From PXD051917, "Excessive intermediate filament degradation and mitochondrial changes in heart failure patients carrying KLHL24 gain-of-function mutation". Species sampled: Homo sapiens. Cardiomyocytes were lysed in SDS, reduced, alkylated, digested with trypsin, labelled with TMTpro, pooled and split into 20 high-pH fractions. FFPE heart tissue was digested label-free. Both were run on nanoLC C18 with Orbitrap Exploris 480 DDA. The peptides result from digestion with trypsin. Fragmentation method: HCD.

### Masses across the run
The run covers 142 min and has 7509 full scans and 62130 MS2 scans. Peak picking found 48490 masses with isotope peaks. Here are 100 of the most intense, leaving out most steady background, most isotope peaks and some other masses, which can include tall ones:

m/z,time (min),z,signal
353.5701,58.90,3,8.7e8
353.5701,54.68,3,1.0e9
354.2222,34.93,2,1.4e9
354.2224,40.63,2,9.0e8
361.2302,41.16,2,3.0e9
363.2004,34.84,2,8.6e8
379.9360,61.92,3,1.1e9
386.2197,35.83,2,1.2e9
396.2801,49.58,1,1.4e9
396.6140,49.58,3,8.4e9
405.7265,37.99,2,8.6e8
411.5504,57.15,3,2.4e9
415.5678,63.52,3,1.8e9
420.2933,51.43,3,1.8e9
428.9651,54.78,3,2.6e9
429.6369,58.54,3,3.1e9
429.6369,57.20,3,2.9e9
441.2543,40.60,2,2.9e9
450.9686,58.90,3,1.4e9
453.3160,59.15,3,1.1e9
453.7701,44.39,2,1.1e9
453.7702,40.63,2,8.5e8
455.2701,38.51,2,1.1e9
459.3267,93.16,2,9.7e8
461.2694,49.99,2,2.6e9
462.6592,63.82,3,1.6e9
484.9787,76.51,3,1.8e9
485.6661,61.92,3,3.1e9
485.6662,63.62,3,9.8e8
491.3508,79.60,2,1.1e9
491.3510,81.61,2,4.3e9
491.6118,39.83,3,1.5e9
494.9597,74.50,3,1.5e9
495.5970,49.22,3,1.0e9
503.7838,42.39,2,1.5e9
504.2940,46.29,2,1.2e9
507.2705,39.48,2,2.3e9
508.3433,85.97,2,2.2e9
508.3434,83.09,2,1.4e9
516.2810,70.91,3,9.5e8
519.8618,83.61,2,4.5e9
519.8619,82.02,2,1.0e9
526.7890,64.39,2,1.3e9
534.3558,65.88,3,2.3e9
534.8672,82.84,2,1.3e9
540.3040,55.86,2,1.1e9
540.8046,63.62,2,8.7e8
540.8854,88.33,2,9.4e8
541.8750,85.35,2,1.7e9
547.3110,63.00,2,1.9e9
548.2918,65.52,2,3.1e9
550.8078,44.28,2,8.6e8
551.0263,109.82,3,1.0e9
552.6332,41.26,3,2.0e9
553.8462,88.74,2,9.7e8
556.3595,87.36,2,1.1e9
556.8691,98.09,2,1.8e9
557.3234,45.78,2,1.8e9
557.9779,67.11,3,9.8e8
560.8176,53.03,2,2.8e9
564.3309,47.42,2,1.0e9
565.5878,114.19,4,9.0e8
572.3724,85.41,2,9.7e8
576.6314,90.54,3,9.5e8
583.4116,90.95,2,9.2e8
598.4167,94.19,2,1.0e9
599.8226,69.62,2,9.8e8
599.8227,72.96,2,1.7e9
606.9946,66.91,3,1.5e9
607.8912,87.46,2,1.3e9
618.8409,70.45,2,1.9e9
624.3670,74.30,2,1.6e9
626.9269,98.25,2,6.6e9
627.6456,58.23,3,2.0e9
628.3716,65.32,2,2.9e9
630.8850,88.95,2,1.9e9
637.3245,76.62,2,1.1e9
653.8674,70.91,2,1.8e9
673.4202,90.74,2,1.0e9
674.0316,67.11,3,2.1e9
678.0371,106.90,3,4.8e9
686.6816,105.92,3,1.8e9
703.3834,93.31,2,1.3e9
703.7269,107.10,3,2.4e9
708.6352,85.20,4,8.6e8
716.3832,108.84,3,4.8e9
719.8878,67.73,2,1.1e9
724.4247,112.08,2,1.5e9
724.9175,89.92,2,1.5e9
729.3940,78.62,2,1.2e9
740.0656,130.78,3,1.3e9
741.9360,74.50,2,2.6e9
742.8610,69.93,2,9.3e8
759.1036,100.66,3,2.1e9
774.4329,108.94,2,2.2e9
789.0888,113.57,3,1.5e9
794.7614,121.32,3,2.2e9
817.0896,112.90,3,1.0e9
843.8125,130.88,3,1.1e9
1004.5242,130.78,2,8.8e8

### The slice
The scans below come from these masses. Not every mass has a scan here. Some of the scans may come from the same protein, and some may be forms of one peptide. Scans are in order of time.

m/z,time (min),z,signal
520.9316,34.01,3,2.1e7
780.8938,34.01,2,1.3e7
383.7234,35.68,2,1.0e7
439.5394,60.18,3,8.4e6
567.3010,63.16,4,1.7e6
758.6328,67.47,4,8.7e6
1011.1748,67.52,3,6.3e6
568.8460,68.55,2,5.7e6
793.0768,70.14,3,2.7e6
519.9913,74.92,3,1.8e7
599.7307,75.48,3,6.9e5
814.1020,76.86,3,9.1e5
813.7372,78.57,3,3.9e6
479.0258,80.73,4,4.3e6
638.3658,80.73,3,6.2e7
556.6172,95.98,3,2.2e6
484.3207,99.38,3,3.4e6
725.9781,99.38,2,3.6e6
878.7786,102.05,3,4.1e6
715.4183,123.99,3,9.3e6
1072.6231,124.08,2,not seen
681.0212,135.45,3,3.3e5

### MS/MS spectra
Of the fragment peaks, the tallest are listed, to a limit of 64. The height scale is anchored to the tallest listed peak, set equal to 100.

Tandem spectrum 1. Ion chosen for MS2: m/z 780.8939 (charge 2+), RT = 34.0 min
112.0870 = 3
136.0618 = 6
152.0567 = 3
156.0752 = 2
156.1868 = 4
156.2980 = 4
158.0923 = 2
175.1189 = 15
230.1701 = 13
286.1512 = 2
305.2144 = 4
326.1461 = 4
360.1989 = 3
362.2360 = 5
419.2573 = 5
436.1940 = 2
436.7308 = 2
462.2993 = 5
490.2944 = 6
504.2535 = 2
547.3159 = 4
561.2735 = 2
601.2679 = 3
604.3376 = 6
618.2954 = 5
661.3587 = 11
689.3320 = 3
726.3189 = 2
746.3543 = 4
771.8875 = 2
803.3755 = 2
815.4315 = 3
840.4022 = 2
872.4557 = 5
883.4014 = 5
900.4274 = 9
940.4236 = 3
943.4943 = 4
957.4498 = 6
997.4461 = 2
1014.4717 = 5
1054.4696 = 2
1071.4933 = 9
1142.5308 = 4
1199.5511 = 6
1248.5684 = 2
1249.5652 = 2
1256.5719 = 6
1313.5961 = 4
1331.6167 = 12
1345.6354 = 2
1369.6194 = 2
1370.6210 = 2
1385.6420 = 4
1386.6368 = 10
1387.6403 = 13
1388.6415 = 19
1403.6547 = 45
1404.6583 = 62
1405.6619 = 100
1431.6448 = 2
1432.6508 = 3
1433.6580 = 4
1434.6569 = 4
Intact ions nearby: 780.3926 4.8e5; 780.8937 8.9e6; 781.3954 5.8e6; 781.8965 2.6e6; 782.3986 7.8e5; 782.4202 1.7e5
Proposed peptide: (+304.21)-GGAGGGPGGAGGGSGQR [almost certain]
Protein: Phosphofurin acidic cluster sorting protein 1 (PACS1, Q6VY07)
Interpreted peaks: Imm-R-NH3 112.0870, y1-NH3+ 158.0923, y1+ 175.1189, y2-NH3+ 286.1512, whole tag 305.2144, y3+ 360.1989, b1+ 362.2360, b2+ 419.2573, a3+ 462.2993, b3+ 490.2944, y5+ 504.2535, b4+ 547.3159, y6+ 561.2735, y7-NH3+ 601.2679, b5+ 604.3376, y7+ 618.2954, b6+ 661.3587, y8+ 689.3320, y9+ 746.3543, p-H2O++ 771.8875, y10+ 803.3755, b8+ 815.4315, b9+ 872.4557, y11-NH3+ 883.4014, y11+ 900.4274, y12-NH3+ 940.4236, b10+ 943.4943, y12+ 957.4498, y13-NH3+ 997.4461, y13+ 1014.4717, y14-NH3+ 1054.4696, y14+ 1071.4933, y15+ 1142.5308, y16+ 1199.5511

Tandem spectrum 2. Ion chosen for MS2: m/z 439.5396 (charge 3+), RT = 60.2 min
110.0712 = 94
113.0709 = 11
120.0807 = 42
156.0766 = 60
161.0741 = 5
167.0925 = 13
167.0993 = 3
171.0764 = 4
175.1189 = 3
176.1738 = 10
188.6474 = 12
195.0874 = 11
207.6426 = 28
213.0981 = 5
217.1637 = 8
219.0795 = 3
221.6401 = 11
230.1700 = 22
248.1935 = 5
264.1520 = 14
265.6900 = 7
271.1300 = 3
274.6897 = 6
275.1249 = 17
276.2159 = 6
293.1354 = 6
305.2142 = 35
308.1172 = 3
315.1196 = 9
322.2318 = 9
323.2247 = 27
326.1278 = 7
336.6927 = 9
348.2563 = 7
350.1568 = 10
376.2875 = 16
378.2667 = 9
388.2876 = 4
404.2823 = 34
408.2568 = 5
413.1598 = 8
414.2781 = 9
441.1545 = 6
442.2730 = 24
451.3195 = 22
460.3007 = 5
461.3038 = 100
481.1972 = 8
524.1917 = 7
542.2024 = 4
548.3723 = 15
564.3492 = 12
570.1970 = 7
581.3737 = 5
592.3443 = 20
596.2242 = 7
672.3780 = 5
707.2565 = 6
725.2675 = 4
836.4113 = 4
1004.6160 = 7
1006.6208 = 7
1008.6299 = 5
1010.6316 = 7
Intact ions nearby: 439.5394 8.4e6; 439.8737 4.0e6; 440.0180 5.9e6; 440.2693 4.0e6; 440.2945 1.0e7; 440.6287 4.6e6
Proposed peptide: (+304.21)-VGMEDMGHH [almost certain]
Protein: Tubulointerstitial nephritis antigen-like (TINAGL1, Q9GZM7)
Interpreted peaks: Imm-H 110.0712, y1+ 156.0766, int(GH-CO) 167.0925, int(GH) 195.0874, y2-H2O+ 275.1249, y2+ 293.1354, whole tag 305.2142, int(MGH) 326.1278, y3+ 350.1568, a1+ 376.2875, b1+ 404.2823, int(DMGH) 441.1545, b2+ 461.3038, y4+ 481.1972, a3+ 564.3492, b3+ 592.3443, y5+ 596.2242, y6-H2O+ 707.2565, y6+ 725.2675, b5+ 836.4113

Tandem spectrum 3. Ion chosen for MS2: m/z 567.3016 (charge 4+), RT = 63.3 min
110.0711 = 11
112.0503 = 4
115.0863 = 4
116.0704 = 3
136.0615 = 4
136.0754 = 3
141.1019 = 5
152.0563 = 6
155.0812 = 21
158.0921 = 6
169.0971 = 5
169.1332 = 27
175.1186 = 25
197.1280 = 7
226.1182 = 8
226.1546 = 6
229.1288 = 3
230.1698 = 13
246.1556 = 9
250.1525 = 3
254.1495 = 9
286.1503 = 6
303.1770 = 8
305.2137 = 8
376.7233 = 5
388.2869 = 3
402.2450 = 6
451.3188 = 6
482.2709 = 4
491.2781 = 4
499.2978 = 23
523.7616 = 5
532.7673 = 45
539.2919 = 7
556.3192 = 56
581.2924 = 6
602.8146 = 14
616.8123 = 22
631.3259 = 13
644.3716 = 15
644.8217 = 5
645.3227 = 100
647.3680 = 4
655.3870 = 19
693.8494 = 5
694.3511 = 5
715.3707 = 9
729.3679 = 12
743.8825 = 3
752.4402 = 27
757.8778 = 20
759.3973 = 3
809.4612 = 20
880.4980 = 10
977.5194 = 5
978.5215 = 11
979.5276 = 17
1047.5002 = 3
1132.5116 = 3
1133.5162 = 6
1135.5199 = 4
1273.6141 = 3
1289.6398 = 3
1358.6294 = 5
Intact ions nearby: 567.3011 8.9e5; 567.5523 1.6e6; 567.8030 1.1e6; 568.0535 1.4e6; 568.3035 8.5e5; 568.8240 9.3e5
Proposed peptide: (+304.21)-SGDRGETGPAGPAGPVGPVGAR [almost certain]
Protein: Collagen alpha-1(I) chain (COL1A1, P02452)
Interpreted peaks: int(PA-CO) 141.1019, int(GP) 155.0812, y1-NH3+ 158.0921, int(PA) 169.0971, int(PV-CO) 169.1332, y1+ 175.1186, int(PV) 197.1280, int(GPA) 226.1182, y2-NH3+ 229.1288, y2+ 246.1556, y5++ 250.1525, int(GPV) 254.1495, y3-NH3+ 286.1503, y3+ 303.1770, whole tag 305.2137, y8++ 376.7233, y4+ 402.2450, y5-NH3+ 482.2709, y5+ 499.2978, b8-H2O++ 523.7616, b8++ 532.7673, y6-NH3+ 539.2919, y6+ 556.3192, b9++ 581.2924, b10++ 616.8123, b11++ 645.3227, y7+ 655.3870, b12++ 693.8494, b12++ M+1 694.3511, b13++ 729.3679, y8+ 752.4402, b14++ 757.8778, y9+ 809.4612, y10+ 880.4980, b8-NH3+ 1047.5002, b11+ 1289.6398

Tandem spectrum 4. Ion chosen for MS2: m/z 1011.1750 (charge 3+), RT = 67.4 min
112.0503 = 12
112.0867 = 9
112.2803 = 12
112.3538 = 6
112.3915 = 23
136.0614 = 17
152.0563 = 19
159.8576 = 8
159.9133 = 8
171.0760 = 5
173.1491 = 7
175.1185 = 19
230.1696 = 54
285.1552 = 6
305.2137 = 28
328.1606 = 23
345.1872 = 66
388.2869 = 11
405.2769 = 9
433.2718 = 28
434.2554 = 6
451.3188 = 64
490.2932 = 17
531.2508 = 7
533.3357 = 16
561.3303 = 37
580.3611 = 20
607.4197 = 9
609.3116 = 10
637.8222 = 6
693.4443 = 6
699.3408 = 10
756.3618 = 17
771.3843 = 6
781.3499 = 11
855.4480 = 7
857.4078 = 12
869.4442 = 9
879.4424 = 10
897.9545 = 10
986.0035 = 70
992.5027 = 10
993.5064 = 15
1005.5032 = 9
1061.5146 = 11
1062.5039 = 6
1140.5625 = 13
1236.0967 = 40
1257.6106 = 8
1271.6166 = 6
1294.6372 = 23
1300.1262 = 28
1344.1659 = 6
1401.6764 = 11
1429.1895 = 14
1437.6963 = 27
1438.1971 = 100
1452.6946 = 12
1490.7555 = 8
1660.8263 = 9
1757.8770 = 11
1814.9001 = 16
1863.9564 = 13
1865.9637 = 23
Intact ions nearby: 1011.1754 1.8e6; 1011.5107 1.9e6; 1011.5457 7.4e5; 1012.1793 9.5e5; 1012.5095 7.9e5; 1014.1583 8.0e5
Proposed peptide: (+304.21)-QGPSGASGERGPPGPM(+15.99)GPPGLAGPPGESGR [about even]
Protein: Collagen alpha-1(I) chain (COL1A1, P02452), if the peptide is right
Interpreted peaks: Imm-R-NH3 112.0867, y1+ 175.1185, whole tag 305.2137, a1+ 405.2769, b1+ 433.2718, b2+ 490.2932, y7+ 699.3408, y8+ 756.3618, y28++ 1271.6166, y29++ 1300.1262, b29++ 1429.1895

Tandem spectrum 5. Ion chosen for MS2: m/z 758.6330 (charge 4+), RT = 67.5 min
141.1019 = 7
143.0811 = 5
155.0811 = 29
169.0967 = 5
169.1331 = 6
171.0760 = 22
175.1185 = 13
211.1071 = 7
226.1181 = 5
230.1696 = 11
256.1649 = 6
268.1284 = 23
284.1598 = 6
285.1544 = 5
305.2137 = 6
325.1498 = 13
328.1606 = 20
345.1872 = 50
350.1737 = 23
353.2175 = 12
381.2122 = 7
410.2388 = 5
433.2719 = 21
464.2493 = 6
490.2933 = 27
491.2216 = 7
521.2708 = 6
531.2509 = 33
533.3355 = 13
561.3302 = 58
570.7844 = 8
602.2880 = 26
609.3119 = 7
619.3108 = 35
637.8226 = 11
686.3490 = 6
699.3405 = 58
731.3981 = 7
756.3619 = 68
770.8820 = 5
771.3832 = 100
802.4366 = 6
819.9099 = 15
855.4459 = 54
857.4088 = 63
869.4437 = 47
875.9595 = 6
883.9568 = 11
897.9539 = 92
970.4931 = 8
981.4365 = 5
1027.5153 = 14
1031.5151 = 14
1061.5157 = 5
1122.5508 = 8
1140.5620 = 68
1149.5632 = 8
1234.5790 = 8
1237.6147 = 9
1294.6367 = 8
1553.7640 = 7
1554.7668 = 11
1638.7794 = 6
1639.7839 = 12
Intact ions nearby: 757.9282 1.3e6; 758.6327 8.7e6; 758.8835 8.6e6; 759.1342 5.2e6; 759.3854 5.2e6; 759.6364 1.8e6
Proposed peptide: (+304.21)-QGPSGASGERGPPGPM(+15.99)GPPGLAGPPGESGR [highly likely]
Protein: Collagen alpha-1(I) chain (COL1A1, P02452)
Interpreted peaks: y1+ 175.1185, int(AGP) 226.1181, whole tag 305.2137, y7++ 350.1737, b1+ 433.2719, b2+ 490.2933, y6+ 602.2880, y7+ 699.3405, b5+ 731.3981, y8+ 756.3619, b6+ 802.4366

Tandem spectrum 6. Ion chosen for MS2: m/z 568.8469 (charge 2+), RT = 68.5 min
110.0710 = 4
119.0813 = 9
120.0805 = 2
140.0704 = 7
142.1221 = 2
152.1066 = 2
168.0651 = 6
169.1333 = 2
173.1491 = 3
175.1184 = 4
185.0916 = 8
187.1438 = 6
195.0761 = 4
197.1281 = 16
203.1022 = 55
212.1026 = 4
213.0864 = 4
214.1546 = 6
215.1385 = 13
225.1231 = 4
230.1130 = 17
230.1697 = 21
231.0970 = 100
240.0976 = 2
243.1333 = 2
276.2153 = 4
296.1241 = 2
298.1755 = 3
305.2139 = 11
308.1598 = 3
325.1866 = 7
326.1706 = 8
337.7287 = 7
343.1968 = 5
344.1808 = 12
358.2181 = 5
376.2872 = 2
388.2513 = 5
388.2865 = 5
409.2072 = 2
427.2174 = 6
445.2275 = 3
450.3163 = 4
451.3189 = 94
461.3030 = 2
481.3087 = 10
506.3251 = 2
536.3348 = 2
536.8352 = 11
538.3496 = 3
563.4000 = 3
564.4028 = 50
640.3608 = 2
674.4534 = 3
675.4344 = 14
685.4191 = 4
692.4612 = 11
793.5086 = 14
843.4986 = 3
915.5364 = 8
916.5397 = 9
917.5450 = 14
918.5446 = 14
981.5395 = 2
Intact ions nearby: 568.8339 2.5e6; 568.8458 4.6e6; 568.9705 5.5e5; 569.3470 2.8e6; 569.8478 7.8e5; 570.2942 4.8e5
Proposed peptide: TELTQIK(+304.21) [almost certain]
Protein: RNA-binding protein Raly (RALY, Q9UKM9)
Interpreted peaks: int(LT-CO) 187.1438, int(LT-H2O) 197.1281, a2+ 203.1022, int(TQ-H2O) 212.1026, b2-H2O+ 213.0864, int(LT) 215.1385, int(EL-H2O) 225.1231, int(TQ) 230.1130, b2+ 231.0970, int(EL) 243.1333, whole tag 305.2139, int(LTQ-H2O) 325.1866, b3-H2O+ 326.1706, int(LTQ) 343.1968, b3+ 344.1808, y4-H2O++ 388.2513, b4-H2O+ 427.2174, b4+ 445.2275, y1+ 451.3189, y2+ 564.4028, y3-H2O+ 674.4534, y3-NH3+ 675.4344, y3+ 692.4612, y4+ 793.5086

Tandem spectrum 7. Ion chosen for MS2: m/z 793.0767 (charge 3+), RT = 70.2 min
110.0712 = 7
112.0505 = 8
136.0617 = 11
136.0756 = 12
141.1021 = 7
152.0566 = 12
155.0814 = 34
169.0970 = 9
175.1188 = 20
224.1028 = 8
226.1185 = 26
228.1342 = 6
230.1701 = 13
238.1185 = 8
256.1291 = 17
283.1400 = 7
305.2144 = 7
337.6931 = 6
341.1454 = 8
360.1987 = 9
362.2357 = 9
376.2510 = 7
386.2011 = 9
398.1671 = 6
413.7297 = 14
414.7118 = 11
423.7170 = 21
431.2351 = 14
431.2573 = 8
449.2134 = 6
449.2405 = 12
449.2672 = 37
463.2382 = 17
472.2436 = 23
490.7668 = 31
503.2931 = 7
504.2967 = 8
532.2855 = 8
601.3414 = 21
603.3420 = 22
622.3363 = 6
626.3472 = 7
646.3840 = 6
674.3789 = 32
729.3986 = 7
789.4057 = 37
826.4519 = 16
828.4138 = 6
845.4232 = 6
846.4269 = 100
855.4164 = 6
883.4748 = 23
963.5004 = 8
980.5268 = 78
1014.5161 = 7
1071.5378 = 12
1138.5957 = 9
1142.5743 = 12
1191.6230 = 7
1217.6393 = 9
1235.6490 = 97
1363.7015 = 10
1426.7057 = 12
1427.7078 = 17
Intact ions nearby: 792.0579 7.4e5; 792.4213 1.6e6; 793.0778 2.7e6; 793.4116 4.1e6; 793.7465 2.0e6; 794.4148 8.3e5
Proposed peptide: (+304.21)-GSPGADGPAGAPGTPGPQGIAGQR [almost certain]
Protein: Collagen alpha-1(I) chain (COL1A1, P02452)
Interpreted peaks: int(PA-CO) 141.1021, int(PG) 155.0814, int(PA) 169.0970, y1+ 175.1188, int(PQ) 226.1185, int(PGT-H2O) 238.1185, int(PGT) 256.1291, int(GPQ) 283.1400, whole tag 305.2144, int(PGAD) 341.1454, y3+ 360.1987, b1+ 362.2357, int(PGADG) 398.1671, y8++ 413.7297, y4+ 431.2351, b2-H2O+ 431.2573, b2+ 449.2672, y10++ 490.7668, y11-H2O++ 532.2855, y6+ 601.3414, b4+ 603.3420, a5+ 646.3840, b5+ 674.3789, y7+ 729.3986, b6+ 789.4057, y8+ 826.4519, b7-H2O+ 828.4138, b7+ 846.4269, y9+ 883.4748, y10-NH3+ 963.5004, y10+ 980.5268, b9+ 1014.5161, b10+ 1071.5378, y12+ 1138.5957, b11+ 1142.5743, y13-H2O+ 1217.6393, y13+ 1235.6490, y15+ 1363.7015

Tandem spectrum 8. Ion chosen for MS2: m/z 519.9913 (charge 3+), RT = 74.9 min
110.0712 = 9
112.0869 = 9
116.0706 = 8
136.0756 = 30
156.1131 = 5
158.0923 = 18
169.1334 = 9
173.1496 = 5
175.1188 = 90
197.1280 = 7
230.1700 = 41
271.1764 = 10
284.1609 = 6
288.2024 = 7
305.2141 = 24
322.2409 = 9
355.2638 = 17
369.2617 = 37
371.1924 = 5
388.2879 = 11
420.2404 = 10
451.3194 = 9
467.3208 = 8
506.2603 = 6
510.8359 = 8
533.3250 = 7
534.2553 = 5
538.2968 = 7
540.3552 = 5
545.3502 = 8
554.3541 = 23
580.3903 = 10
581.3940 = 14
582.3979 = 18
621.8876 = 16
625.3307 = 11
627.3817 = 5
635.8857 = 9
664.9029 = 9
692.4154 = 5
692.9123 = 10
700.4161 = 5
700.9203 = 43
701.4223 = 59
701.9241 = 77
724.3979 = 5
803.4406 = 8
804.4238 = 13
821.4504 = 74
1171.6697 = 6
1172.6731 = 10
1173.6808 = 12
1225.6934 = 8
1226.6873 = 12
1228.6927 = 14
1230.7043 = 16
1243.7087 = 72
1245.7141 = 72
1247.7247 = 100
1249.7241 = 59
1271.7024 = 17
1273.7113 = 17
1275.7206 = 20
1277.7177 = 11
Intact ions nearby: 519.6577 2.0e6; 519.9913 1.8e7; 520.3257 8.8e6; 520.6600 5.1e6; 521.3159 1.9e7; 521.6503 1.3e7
Proposed peptide: (+304.21)-K(+304.21)PVSSYLR [almost certain]
Protein: Transcription factor A, mitochondrial (TFAM, Q00059)
Interpreted peaks: Imm-R-NH3 112.0869, Imm-Y 136.0756, y1-NH3+ 158.0923, y1+ 175.1188, y2-NH3+ 271.1764, int(PVS) 284.1609, y2+ 288.2024, whole tag 305.2141, b1++ 369.2617, int(PVSS) 371.1924, b3++ 467.3208, b4++ 510.8359, int(PVSSY) 534.2553, y4+ 538.2968, b5-H2O++ 545.3502, b5++ 554.3541, y5+ 625.3307, b6++ 635.8857, y6+ 724.3979, y7-H2O+ 803.4406, y7-NH3+ 804.4238, y7+ 821.4504

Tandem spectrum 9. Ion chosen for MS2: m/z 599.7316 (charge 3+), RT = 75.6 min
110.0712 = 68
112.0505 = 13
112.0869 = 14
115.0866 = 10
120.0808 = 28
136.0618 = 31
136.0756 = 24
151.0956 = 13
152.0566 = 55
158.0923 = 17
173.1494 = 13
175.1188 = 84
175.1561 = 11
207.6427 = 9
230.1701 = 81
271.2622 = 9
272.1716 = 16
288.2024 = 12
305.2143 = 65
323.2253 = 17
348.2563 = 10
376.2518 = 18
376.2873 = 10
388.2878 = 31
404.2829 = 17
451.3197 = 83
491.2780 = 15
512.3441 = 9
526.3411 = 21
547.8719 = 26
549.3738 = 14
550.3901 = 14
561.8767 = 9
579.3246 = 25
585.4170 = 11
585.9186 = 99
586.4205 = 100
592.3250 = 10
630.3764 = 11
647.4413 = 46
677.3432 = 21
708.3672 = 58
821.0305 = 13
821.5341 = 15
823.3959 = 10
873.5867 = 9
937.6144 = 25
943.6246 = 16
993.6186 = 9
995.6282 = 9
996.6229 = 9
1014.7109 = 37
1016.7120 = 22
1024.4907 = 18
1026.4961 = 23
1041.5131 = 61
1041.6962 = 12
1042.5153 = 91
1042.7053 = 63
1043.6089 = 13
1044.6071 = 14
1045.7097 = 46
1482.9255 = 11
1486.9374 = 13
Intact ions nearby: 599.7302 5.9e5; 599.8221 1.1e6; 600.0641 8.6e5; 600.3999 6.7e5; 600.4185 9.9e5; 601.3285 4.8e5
Proposed peptide: (+304.21)-VK(+304.21)TNVPVK(+304.21) [highly likely]
Protein: RNA-binding protein Raly (RALY, Q9UKM9)
Interpreted peaks: whole tag 305.2143, a1+ 376.2873, b1+ 404.2829, y1+ 451.3197, b4++ 526.3411, y2+ 550.3901, y3+ 647.4413

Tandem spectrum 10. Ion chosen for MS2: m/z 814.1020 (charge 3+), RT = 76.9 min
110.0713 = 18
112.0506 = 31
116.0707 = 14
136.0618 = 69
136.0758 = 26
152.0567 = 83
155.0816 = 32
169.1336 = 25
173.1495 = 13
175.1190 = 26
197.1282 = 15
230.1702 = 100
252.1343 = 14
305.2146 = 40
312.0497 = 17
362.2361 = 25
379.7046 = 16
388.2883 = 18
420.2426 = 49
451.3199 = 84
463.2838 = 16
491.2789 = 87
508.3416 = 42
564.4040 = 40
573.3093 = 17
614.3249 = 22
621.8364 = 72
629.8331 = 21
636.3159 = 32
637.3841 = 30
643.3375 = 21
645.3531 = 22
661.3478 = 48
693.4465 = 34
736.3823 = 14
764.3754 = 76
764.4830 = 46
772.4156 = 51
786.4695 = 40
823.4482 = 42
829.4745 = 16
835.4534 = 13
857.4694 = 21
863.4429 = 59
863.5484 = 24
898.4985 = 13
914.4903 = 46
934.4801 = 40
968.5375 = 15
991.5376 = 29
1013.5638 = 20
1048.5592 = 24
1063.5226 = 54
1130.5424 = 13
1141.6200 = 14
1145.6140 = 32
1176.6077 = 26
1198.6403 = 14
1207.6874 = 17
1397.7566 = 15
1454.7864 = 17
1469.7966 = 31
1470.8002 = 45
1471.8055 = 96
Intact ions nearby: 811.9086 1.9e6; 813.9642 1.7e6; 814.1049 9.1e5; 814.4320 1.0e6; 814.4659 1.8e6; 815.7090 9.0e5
Proposed peptide: (+304.21)-GEP(+15.99)GPVGVQGPPGPAGEEGK(+304.21) [more likely than not]
Protein: Collagen alpha-1(I) chain (COL1A1, P02452), if the peptide is right
Interpreted peaks: int(GPP) 252.1343, whole tag 305.2146, b1+ 362.2361, y1+ 451.3199, a2+ 463.2838, b2+ 491.2789, y2+ 508.3416, y9++ 573.3093, y10++ 621.8364, y3+ 637.3841, b4-H2O+ 643.3375, b4+ 661.3478, y5+ 823.4482, a6+ 829.4745, b6+ 857.4694, b7+ 914.4903, y7+ 991.5376, b8+ 1013.5638, y8+ 1048.5592, b9+ 1141.6200, y9+ 1145.6140, b10+ 1198.6403

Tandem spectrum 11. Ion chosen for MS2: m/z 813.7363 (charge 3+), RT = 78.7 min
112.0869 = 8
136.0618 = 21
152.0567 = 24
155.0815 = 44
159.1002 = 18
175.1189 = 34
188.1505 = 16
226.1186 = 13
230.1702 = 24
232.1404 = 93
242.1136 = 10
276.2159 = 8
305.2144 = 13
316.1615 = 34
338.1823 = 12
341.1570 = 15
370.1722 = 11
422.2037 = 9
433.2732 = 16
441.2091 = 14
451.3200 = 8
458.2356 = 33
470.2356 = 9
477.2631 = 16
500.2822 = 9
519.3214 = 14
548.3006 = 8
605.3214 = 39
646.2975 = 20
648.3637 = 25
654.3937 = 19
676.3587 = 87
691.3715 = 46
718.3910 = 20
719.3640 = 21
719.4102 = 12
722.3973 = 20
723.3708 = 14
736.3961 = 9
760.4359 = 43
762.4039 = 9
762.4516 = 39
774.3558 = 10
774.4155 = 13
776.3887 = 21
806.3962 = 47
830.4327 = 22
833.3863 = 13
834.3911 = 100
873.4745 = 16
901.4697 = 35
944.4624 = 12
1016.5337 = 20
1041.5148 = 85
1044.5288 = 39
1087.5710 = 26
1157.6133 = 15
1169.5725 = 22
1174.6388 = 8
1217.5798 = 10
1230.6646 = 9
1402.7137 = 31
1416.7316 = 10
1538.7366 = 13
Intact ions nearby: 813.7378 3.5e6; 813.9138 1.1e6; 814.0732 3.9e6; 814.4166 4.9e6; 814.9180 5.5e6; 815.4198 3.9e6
Proposed peptide: (+304.21)-GDAGAPGAPGSQGAPGLQGMPGER [almost certain]
Protein: Collagen alpha-1(I) chain (COL1A1, P02452)
Interpreted peaks: Imm-R-NH3 112.0869, y1+ 175.1189, int(GAP) 226.1186, int(PGS) 242.1136, whole tag 305.2144, int(PGSQ) 370.1722, y4-NH3+ 441.2091, y4+ 458.2356, b2+ 477.2631, b3+ 548.3006, b4+ 605.3214, y6+ 646.2975, a5+ 648.3637, b5+ 676.3587, y7+ 774.3558, b7+ 830.4327, a8+ 873.4745, b8+ 901.4697, y9+ 944.4624, y10+ 1041.5148, y12+ 1169.5725, y16+ 1538.7366

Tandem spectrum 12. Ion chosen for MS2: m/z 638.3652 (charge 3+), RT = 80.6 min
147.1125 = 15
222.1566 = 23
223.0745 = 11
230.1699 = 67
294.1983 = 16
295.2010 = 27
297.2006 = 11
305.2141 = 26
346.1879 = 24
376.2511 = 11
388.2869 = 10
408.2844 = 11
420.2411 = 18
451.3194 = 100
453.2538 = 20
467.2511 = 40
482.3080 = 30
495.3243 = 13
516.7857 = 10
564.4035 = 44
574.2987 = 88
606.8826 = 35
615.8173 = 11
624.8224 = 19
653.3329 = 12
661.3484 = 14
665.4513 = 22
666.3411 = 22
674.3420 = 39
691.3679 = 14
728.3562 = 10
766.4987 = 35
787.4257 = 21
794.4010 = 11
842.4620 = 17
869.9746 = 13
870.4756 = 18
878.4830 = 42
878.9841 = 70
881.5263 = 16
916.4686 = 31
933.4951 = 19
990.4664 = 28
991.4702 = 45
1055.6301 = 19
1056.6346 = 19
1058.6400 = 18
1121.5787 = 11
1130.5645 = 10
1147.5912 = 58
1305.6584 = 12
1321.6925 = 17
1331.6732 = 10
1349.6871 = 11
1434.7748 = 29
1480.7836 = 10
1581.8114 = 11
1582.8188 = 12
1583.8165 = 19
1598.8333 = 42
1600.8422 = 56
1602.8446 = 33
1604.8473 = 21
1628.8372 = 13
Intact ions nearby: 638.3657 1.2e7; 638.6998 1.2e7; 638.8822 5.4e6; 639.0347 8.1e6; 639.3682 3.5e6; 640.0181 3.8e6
Proposed peptide: (+304.21)-DRDLEVDTTLK(+304.21) [almost certain]
Protein: Collagen alpha-1(I) chain (COL1A1, P02452)
Interpreted peaks: whole tag 305.2141, b3++ 346.1879, b1+ 420.2411, y1+ 451.3194, b5++ 467.2511, b6++ 516.7857, y2+ 564.4035, b7++ 574.2987, b8-H2O++ 615.8173, b8++ 624.8224, y3+ 665.4513, b9-H2O++ 666.3411, b3-NH3+ 674.3420, b3+ 691.3679, y4+ 766.4987, b4-NH3+ 787.4257, y5+ 881.5263, b5-NH3+ 916.4686, b5+ 933.4951, b7-NH3+ 1130.5645, b7+ 1147.5912, a9+ 1321.6925, b9-H2O+ 1331.6732, b9+ 1349.6871

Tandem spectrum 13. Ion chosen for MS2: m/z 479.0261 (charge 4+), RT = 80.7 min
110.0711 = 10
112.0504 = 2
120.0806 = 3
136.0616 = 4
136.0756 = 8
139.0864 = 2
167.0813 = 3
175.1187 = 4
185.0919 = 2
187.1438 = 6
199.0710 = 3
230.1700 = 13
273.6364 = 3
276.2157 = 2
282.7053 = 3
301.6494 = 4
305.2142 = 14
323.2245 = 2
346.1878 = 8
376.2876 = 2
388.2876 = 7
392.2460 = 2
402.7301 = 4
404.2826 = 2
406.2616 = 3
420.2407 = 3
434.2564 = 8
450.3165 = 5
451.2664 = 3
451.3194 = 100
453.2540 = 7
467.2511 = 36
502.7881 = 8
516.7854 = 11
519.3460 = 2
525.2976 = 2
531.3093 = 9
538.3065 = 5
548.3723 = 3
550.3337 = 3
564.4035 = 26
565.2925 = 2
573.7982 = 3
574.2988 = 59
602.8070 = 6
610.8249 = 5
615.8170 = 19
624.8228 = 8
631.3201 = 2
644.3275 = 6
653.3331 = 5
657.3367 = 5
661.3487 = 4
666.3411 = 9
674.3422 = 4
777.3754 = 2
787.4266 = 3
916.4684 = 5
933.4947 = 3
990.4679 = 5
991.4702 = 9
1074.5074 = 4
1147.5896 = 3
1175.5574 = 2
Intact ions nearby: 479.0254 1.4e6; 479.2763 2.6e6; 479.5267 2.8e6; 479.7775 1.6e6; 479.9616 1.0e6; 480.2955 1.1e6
Same neutral mass as scan 12, at another charge and at about the same time. Recurring here: that scan's b5+, b5++, b6++, b7+, b7++, b8++, y1+ and y2+.
Proposed peptide: (+304.21)-DRDLEVDTTLK(+304.21) [almost certain]
Protein: Collagen alpha-1(I) chain (COL1A1, P02452)
Interpreted peaks: y2++ 282.7053, whole tag 305.2142, b3++ 346.1878, a1+ 392.2460, b4++ 402.7301, b1+ 420.2407, y1+ 451.3194, b5++ 467.2511, b6++ 516.7854, y2+ 564.4035, b7-H2O++ 565.2925, b7++ 574.2988, b8-H2O++ 615.8170, b8++ 624.8228, b9-H2O++ 666.3411, b3-NH3+ 674.3422, b4-NH3+ 787.4266, b5-NH3+ 916.4684, b5+ 933.4947, b7+ 1147.5896

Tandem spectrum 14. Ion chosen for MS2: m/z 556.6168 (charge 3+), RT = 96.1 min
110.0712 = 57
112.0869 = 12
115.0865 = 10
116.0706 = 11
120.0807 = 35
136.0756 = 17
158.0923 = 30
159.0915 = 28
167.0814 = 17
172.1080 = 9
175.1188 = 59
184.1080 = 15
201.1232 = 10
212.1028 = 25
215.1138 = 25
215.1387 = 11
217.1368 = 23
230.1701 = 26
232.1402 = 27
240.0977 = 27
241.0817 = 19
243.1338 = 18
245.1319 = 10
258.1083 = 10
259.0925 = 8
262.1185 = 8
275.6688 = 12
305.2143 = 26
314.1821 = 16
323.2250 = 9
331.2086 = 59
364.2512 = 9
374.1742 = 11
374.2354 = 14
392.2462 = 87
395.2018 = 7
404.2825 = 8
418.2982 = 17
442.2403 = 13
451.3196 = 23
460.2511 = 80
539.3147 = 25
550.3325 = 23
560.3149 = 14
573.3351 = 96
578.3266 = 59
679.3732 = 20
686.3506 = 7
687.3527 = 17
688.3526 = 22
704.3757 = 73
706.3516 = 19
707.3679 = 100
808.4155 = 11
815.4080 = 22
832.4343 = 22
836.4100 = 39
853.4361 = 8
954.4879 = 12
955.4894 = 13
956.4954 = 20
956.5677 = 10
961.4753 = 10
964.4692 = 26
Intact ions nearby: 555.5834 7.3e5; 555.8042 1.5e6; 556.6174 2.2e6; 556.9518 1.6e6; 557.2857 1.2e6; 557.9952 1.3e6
Proposed peptide: (+304.21)-SWEEQMIEVGR [almost certain]
Protein: Transcription factor A, mitochondrial (TFAM, Q00059)
Interpreted peaks: Imm-R-NH3 112.0869, y1-NH3+ 158.0923, Imm-W 159.0915, y1+ 175.1188, y2-NH3+ 215.1138, int(IE-CO) 215.1387, int(MI-CO) 217.1368, y2+ 232.1402, int(EQ-H2O) 240.0977, int(EE-H2O) 241.0817, int(IE) 243.1338, int(MI) 245.1319, int(EQ) 258.1083, int(EE) 259.0925, whole tag 305.2143, y3-NH3+ 314.1821, y3+ 331.2086, a1+ 364.2512, int(MIE) 374.1742, b1+ 392.2462, y4-H2O+ 442.2403, y4+ 460.2511, a2+ 550.3325, b2-H2O+ 560.3149, y5+ 573.3351, b2+ 578.3266, a3+ 679.3732, y6-NH3+ 687.3527, y6+ 704.3757, b3+ 707.3679, a4+ 808.4155, y7-NH3+ 815.4080, y7+ 832.4343, b4+ 836.4100, y8+ 961.4753, b5+ 964.4692

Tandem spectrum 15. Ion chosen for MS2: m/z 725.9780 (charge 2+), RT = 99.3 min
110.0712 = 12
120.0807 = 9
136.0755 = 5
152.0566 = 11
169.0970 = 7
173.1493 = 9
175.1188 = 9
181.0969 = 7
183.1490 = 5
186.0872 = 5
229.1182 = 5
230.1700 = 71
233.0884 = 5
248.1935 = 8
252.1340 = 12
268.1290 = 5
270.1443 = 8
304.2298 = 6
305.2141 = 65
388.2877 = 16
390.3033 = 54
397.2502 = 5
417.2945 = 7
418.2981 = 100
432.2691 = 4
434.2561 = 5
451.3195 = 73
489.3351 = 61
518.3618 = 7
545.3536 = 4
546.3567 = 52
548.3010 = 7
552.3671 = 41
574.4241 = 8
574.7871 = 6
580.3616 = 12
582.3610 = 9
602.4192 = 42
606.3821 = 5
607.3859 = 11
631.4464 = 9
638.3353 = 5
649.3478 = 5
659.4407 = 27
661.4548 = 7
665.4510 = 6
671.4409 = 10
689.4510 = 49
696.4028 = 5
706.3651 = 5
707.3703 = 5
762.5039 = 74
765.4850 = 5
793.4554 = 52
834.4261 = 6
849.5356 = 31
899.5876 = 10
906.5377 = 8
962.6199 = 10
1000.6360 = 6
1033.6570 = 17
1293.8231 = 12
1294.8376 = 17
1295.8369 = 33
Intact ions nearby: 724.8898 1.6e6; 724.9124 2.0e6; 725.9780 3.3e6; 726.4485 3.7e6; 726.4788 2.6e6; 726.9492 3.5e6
Proposed peptide: (+304.21)-IALSPITK(+304.21) [almost certain]
Protein: Nuclear pore complex protein Nup133 (NUP133, Q8WUM0)
Interpreted peaks: whole tag 305.2141, a1+ 390.3033, b1+ 418.2981, y1+ 451.3195, b2+ 489.3351, y2+ 552.3671, a3+ 574.4241, b3+ 602.4192, a4+ 661.4548, y3+ 665.4510, b4-H2O+ 671.4409, b4+ 689.4510, y4+ 762.5039, y5+ 849.5356, b6+ 899.5876, y6+ 962.6199, b7+ 1000.6360, y7+ 1033.6570

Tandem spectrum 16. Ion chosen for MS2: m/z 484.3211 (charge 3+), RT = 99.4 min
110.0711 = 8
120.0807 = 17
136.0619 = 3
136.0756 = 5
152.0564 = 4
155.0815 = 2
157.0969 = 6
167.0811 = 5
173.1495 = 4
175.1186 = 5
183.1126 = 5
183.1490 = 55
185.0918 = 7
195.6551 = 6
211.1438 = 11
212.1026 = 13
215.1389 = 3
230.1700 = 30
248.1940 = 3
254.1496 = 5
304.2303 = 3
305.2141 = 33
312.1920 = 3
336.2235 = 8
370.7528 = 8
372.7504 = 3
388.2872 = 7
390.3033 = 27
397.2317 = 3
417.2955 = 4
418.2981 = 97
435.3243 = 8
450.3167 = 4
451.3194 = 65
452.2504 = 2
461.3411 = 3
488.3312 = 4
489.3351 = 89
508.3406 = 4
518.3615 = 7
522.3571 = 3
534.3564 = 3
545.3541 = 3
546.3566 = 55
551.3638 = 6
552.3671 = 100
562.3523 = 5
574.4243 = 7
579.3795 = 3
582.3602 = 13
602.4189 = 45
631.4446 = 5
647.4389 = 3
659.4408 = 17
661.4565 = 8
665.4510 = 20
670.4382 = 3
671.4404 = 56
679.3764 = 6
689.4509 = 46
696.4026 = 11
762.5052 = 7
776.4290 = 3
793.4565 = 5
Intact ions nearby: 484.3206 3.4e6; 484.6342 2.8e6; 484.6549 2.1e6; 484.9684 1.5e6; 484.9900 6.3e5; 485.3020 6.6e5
The same neutral mass as scan 15, in a different charge state and at about the same time. The peaks in common include scan 15's b1+, b2+, b3+, b4+, y1+, y2+, y3+ and y4+.
Proposed peptide: (+304.21)-IALSPITK(+304.21) [almost certain]
Protein: Nuclear pore complex protein Nup133 (NUP133, Q8WUM0)
Interpreted peaks: int(SP-CO) 157.0969, int(SP-H2O) 167.0811, int(PI-CO) 183.1490, int(SP) 185.0918, int(PI) 211.1438, int(IT) 215.1389, whole tag 305.2141, int(PIT) 312.1920, y4-H2O++ 372.7504, a1+ 390.3033, b1+ 418.2981, y1+ 451.3194, a2+ 461.3411, b2+ 489.3351, y2-H2O+ 534.3564, y2+ 552.3671, a3+ 574.4243, b3+ 602.4189, y3-H2O+ 647.4389, a4+ 661.4565, y3+ 665.4510, b4-H2O+ 671.4404, b4+ 689.4509, y4+ 762.5052

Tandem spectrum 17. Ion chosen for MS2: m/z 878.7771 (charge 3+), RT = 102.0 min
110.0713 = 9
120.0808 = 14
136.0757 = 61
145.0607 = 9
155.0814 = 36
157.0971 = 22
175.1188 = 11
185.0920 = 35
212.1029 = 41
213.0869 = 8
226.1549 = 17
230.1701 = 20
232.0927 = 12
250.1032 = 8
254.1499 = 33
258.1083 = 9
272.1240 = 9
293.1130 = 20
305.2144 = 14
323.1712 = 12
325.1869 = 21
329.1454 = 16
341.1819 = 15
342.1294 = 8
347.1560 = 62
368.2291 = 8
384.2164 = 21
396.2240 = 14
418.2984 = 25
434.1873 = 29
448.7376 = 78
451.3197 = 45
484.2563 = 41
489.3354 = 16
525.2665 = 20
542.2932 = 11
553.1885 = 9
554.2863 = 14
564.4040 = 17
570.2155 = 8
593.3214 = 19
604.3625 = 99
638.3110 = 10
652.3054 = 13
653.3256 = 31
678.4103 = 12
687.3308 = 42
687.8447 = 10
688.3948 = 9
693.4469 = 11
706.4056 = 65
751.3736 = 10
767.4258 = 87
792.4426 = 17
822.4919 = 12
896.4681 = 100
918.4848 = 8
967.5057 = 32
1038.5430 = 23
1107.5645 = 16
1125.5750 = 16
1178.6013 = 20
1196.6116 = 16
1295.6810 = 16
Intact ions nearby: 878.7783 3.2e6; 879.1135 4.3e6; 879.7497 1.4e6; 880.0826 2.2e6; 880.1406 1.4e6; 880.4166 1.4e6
Proposed peptide: (+304.21)-IADYEAASAVPGVAAEQPGVSPSGS [almost certain]
Protein: Mitochondrial import inner membrane translocase subunit Tim10 B (TIMM10B, Q9Y5J6)
Interpreted peaks: Imm-Y 136.0757, y2-H2O+ 145.0607, int(PG) 155.0814, int(GV) 157.0971, int(SP) 185.0920, y3-H2O+ 232.0927, y3+ 250.1032, int(VPG) 254.1499, int(EQ) 258.1083, int(EAA) 272.1240, int(YE) 293.1130, whole tag 305.2144, int(AVPG) 325.1869, y4-H2O+ 329.1454, int(PGVS) 341.1819, y4+ 347.1560, int(PGVAA) 396.2240, b1+ 418.2984, y5+ 434.1873, b2+ 489.3354, int(PGVAAE) 525.2665, b3+ 604.3625, y8+ 687.3308, b4+ 767.4258, b5+ 896.4681, b6+ 967.5057, b7+ 1038.5430, b8-H2O+ 1107.5645, b8+ 1125.5750, b9-H2O+ 1178.6013, b9+ 1196.6116, b10+ 1295.6810
Likely interfering peptide: (+304.21)-NSSLPDENNVAQLQEELK(+304.21) (3+), giving y1+ 451.3197, y2+ 564.4040, b3+ 593.3214, y3+ 693.4469, b4+ 706.4056, y4+ 822.4919, b6+ 918.4848

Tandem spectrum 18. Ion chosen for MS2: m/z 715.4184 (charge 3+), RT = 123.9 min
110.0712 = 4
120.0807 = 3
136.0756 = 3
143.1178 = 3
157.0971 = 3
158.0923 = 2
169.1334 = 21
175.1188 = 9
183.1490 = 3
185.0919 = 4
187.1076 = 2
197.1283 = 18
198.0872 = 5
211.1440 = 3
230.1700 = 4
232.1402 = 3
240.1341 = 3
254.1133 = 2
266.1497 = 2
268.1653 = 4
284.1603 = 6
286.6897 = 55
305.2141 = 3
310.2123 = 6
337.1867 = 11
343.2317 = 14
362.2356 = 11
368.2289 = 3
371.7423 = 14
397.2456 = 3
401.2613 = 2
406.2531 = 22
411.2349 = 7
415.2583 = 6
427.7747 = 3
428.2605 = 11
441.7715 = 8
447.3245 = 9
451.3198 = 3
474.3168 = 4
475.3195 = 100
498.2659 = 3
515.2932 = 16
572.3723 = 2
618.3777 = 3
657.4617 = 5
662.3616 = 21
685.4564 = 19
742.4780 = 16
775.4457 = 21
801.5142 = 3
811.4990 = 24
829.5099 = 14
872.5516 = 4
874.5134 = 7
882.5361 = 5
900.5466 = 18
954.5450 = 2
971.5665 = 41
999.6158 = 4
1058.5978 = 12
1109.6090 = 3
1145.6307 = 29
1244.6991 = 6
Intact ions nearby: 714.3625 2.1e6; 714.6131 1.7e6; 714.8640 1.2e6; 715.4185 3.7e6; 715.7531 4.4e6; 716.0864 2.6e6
Proposed peptide: (+304.21)-GLPLGSAVSSPVLFSPVGR [almost certain]
Protein: Nuclear pore complex protein Nup133 (NUP133, Q8WUM0)
Interpreted peaks: Imm-F 120.0807, int(VG) 157.0971, y1-NH3+ 158.0923, int(PV-CO) 169.1334, y1+ 175.1188, int(LP-CO) 183.1490, int(SP) 185.0919, int(VS) 187.1076, int(PV) 197.1283, int(LP) 211.1440, y2+ 232.1402, int(SPV-H2O) 266.1497, int(PLG) 268.1653, int(SPV) 284.1603, whole tag 305.2141, int(PVL) 310.2123, b1+ 362.2356, int(SPVL) 397.2456, y4-NH3+ 411.2349, y4+ 428.2605, a2+ 447.3245, b2+ 475.3195, y5-NH3+ 498.2659, y5+ 515.2932, b3+ 572.3723, a4+ 657.4617, y6+ 662.3616, b4+ 685.4564, b5+ 742.4780, y7+ 775.4457, a6+ 801.5142, b6-H2O+ 811.4990, b6+ 829.5099, a7+ 872.5516, y8+ 874.5134, b7-H2O+ 882.5361, b7+ 900.5466, y9-NH3+ 954.5450, y9+ 971.5665, b8+ 999.6158, y10+ 1058.5978, y11+ 1145.6307, y12+ 1244.6991

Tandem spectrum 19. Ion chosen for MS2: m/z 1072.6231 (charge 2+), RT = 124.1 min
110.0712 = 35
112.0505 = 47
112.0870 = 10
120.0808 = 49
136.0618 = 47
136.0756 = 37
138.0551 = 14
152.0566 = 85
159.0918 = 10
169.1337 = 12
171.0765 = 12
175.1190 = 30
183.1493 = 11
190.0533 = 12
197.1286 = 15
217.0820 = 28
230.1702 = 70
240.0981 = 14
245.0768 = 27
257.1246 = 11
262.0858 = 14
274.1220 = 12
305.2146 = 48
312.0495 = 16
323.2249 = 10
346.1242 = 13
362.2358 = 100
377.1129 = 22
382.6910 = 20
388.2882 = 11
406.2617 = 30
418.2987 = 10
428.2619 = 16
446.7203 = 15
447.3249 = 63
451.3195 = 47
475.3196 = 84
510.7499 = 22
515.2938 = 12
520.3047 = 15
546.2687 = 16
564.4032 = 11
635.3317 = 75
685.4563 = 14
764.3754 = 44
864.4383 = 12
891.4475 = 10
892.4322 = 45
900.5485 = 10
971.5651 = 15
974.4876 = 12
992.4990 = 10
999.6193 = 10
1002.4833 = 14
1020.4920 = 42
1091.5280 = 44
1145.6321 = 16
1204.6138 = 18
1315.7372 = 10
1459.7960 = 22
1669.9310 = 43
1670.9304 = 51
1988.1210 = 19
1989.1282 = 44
Same neutral mass as scan 18, in a different charge state and at about the same time. Recurring here: scan 18's b4+, b7+, b8+, y1+, y4+, y5+, y9+ and y11+.
Proposed peptide: (+304.21)-GLPLGSAVSSPVLFSPVGR [almost certain]
Protein: Nuclear pore complex protein Nup133 (NUP133, Q8WUM0)
Interpreted peaks: Imm-R-NH3 112.0870, Imm-F 120.0808, y1+ 175.1190, whole tag 305.2146, b1+ 362.2358, y4+ 428.2619, a2+ 447.3249, b2+ 475.3196, y5+ 515.2938, b4+ 685.4563, b7+ 900.5485, y9+ 971.5651, b8+ 999.6193, y11+ 1145.6321, y13+ 1315.7372, y15+ 1459.7960, y17+ 1669.9310, y17+ M+1 1670.9304

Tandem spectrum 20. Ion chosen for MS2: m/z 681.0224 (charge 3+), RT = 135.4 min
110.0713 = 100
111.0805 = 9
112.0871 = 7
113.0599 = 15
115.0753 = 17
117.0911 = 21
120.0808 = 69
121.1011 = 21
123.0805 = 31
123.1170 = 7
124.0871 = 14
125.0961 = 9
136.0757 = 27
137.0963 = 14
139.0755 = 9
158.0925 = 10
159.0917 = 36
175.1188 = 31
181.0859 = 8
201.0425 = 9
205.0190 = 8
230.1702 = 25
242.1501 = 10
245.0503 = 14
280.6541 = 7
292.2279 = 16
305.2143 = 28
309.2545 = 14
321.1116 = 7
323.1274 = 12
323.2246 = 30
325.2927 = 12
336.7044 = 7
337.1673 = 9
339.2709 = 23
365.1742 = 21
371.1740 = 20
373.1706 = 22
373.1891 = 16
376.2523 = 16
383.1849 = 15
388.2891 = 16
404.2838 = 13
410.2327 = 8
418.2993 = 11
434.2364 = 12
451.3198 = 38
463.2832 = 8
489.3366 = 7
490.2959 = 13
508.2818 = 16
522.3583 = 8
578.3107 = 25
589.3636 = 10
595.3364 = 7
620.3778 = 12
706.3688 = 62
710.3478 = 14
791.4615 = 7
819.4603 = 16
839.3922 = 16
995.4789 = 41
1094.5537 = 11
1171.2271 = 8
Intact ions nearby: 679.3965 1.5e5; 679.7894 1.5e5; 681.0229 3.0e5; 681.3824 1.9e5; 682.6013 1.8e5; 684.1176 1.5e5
Proposed peptide: (+304.21)-ASDQLQVGVEFEASTR [almost certain]
Protein: Mitochondrial import receptor subunit TOM40 homolog (TOMM40, O96008)
Interpreted peaks: Imm-R-NH3 112.0871, Imm-F 120.0808, y1-NH3+ 158.0925, y1+ 175.1188, whole tag 305.2143, b1+ 376.2523, y4+ 434.2364, b2+ 463.2832, b3+ 578.3107, b4+ 706.3688, y6+ 710.3478, a5+ 791.4615, b5+ 819.4603, y7+ 839.3922, y9+ 995.4789, y10+ 1094.5537

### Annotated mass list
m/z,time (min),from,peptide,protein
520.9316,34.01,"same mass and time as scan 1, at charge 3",(+304.21)-GGAGGGPGGAGGGSGQR,PACS1
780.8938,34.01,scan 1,(+304.21)-GGAGGGPGGAGGGSGQR,PACS1
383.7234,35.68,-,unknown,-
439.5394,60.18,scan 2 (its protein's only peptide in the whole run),(+304.21)-VGMEDMGHH,TINAGL1 (rests on one peptide)
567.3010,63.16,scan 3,(+304.21)-SGDRGETGPAGPAGPVGPVGAR,COL1A1
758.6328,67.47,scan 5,(+304.21)-QGPSGASGERGPPGPM(+15.99)GPPGLAGPPGESGR,COL1A1
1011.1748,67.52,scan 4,(+304.21)-QGPSGASGERGPPGPM(+15.99)GPPGLAGPPGESGR (uncertain),"COL1A1, if the peptide is right"
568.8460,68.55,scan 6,TELTQIK(+304.21),RALY
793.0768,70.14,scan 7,(+304.21)-GSPGADGPAGAPGTPGPQGIAGQR,COL1A1
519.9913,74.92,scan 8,(+304.21)-K(+304.21)PVSSYLR,TFAM
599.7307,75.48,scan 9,(+304.21)-VK(+304.21)TNVPVK(+304.21),RALY
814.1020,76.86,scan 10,(+304.21)-GEP(+15.99)GPVGVQGPPGPAGEEGK(+304.21) (uncertain),"COL1A1, if the peptide is right"
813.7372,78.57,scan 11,(+304.21)-GDAGAPGAPGSQGAPGLQGMPGER,COL1A1
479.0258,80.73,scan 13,(+304.21)-DRDLEVDTTLK(+304.21),COL1A1
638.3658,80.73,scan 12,(+304.21)-DRDLEVDTTLK(+304.21),COL1A1
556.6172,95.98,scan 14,(+304.21)-SWEEQMIEVGR,TFAM
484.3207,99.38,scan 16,(+304.21)-IALSPITK(+304.21),NUP133
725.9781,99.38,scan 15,(+304.21)-IALSPITK(+304.21),NUP133
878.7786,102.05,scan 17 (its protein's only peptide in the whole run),(+304.21)-IADYEAASAVPGVAAEQPGVSPSGS,TIMM10B (rests on one peptide)
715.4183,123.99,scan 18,(+304.21)-GLPLGSAVSSPVLFSPVGR,NUP133
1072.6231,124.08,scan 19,(+304.21)-GLPLGSAVSSPVLFSPVGR,NUP133
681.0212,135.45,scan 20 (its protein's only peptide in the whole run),(+304.21)-ASDQLQVGVEFEASTR,TOMM40 (rests on one peptide)

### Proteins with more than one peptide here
- Scans 3, 5, 7, 11, 12 and 13: 5 peptides of Collagen alpha-1(I) chain (COL1A1, P02452). These scans cover residues 710-733, 935-958, 985-1014, 1063-1084 and 1226-1236 of its 1464 residues. Scans 4 and 10 may belong here too.
- Scans 6 and 9: 2 peptides of RNA-binding protein Raly (RALY, Q9UKM9). These scans cover residues 158-165 and 192-198 of its 306 residues.
- Scans 8 and 14: 2 peptides of Transcription factor A, mitochondrial (TFAM, Q00059). These scans cover residues 52-59 and 217-227 of its 246 residues.
- Scans 15, 16, 18 and 19: 2 peptides of Nuclear pore complex protein Nup133 (NUP133, Q8WUM0). These scans cover residues 36-54 and 128-135 of its 1156 residues.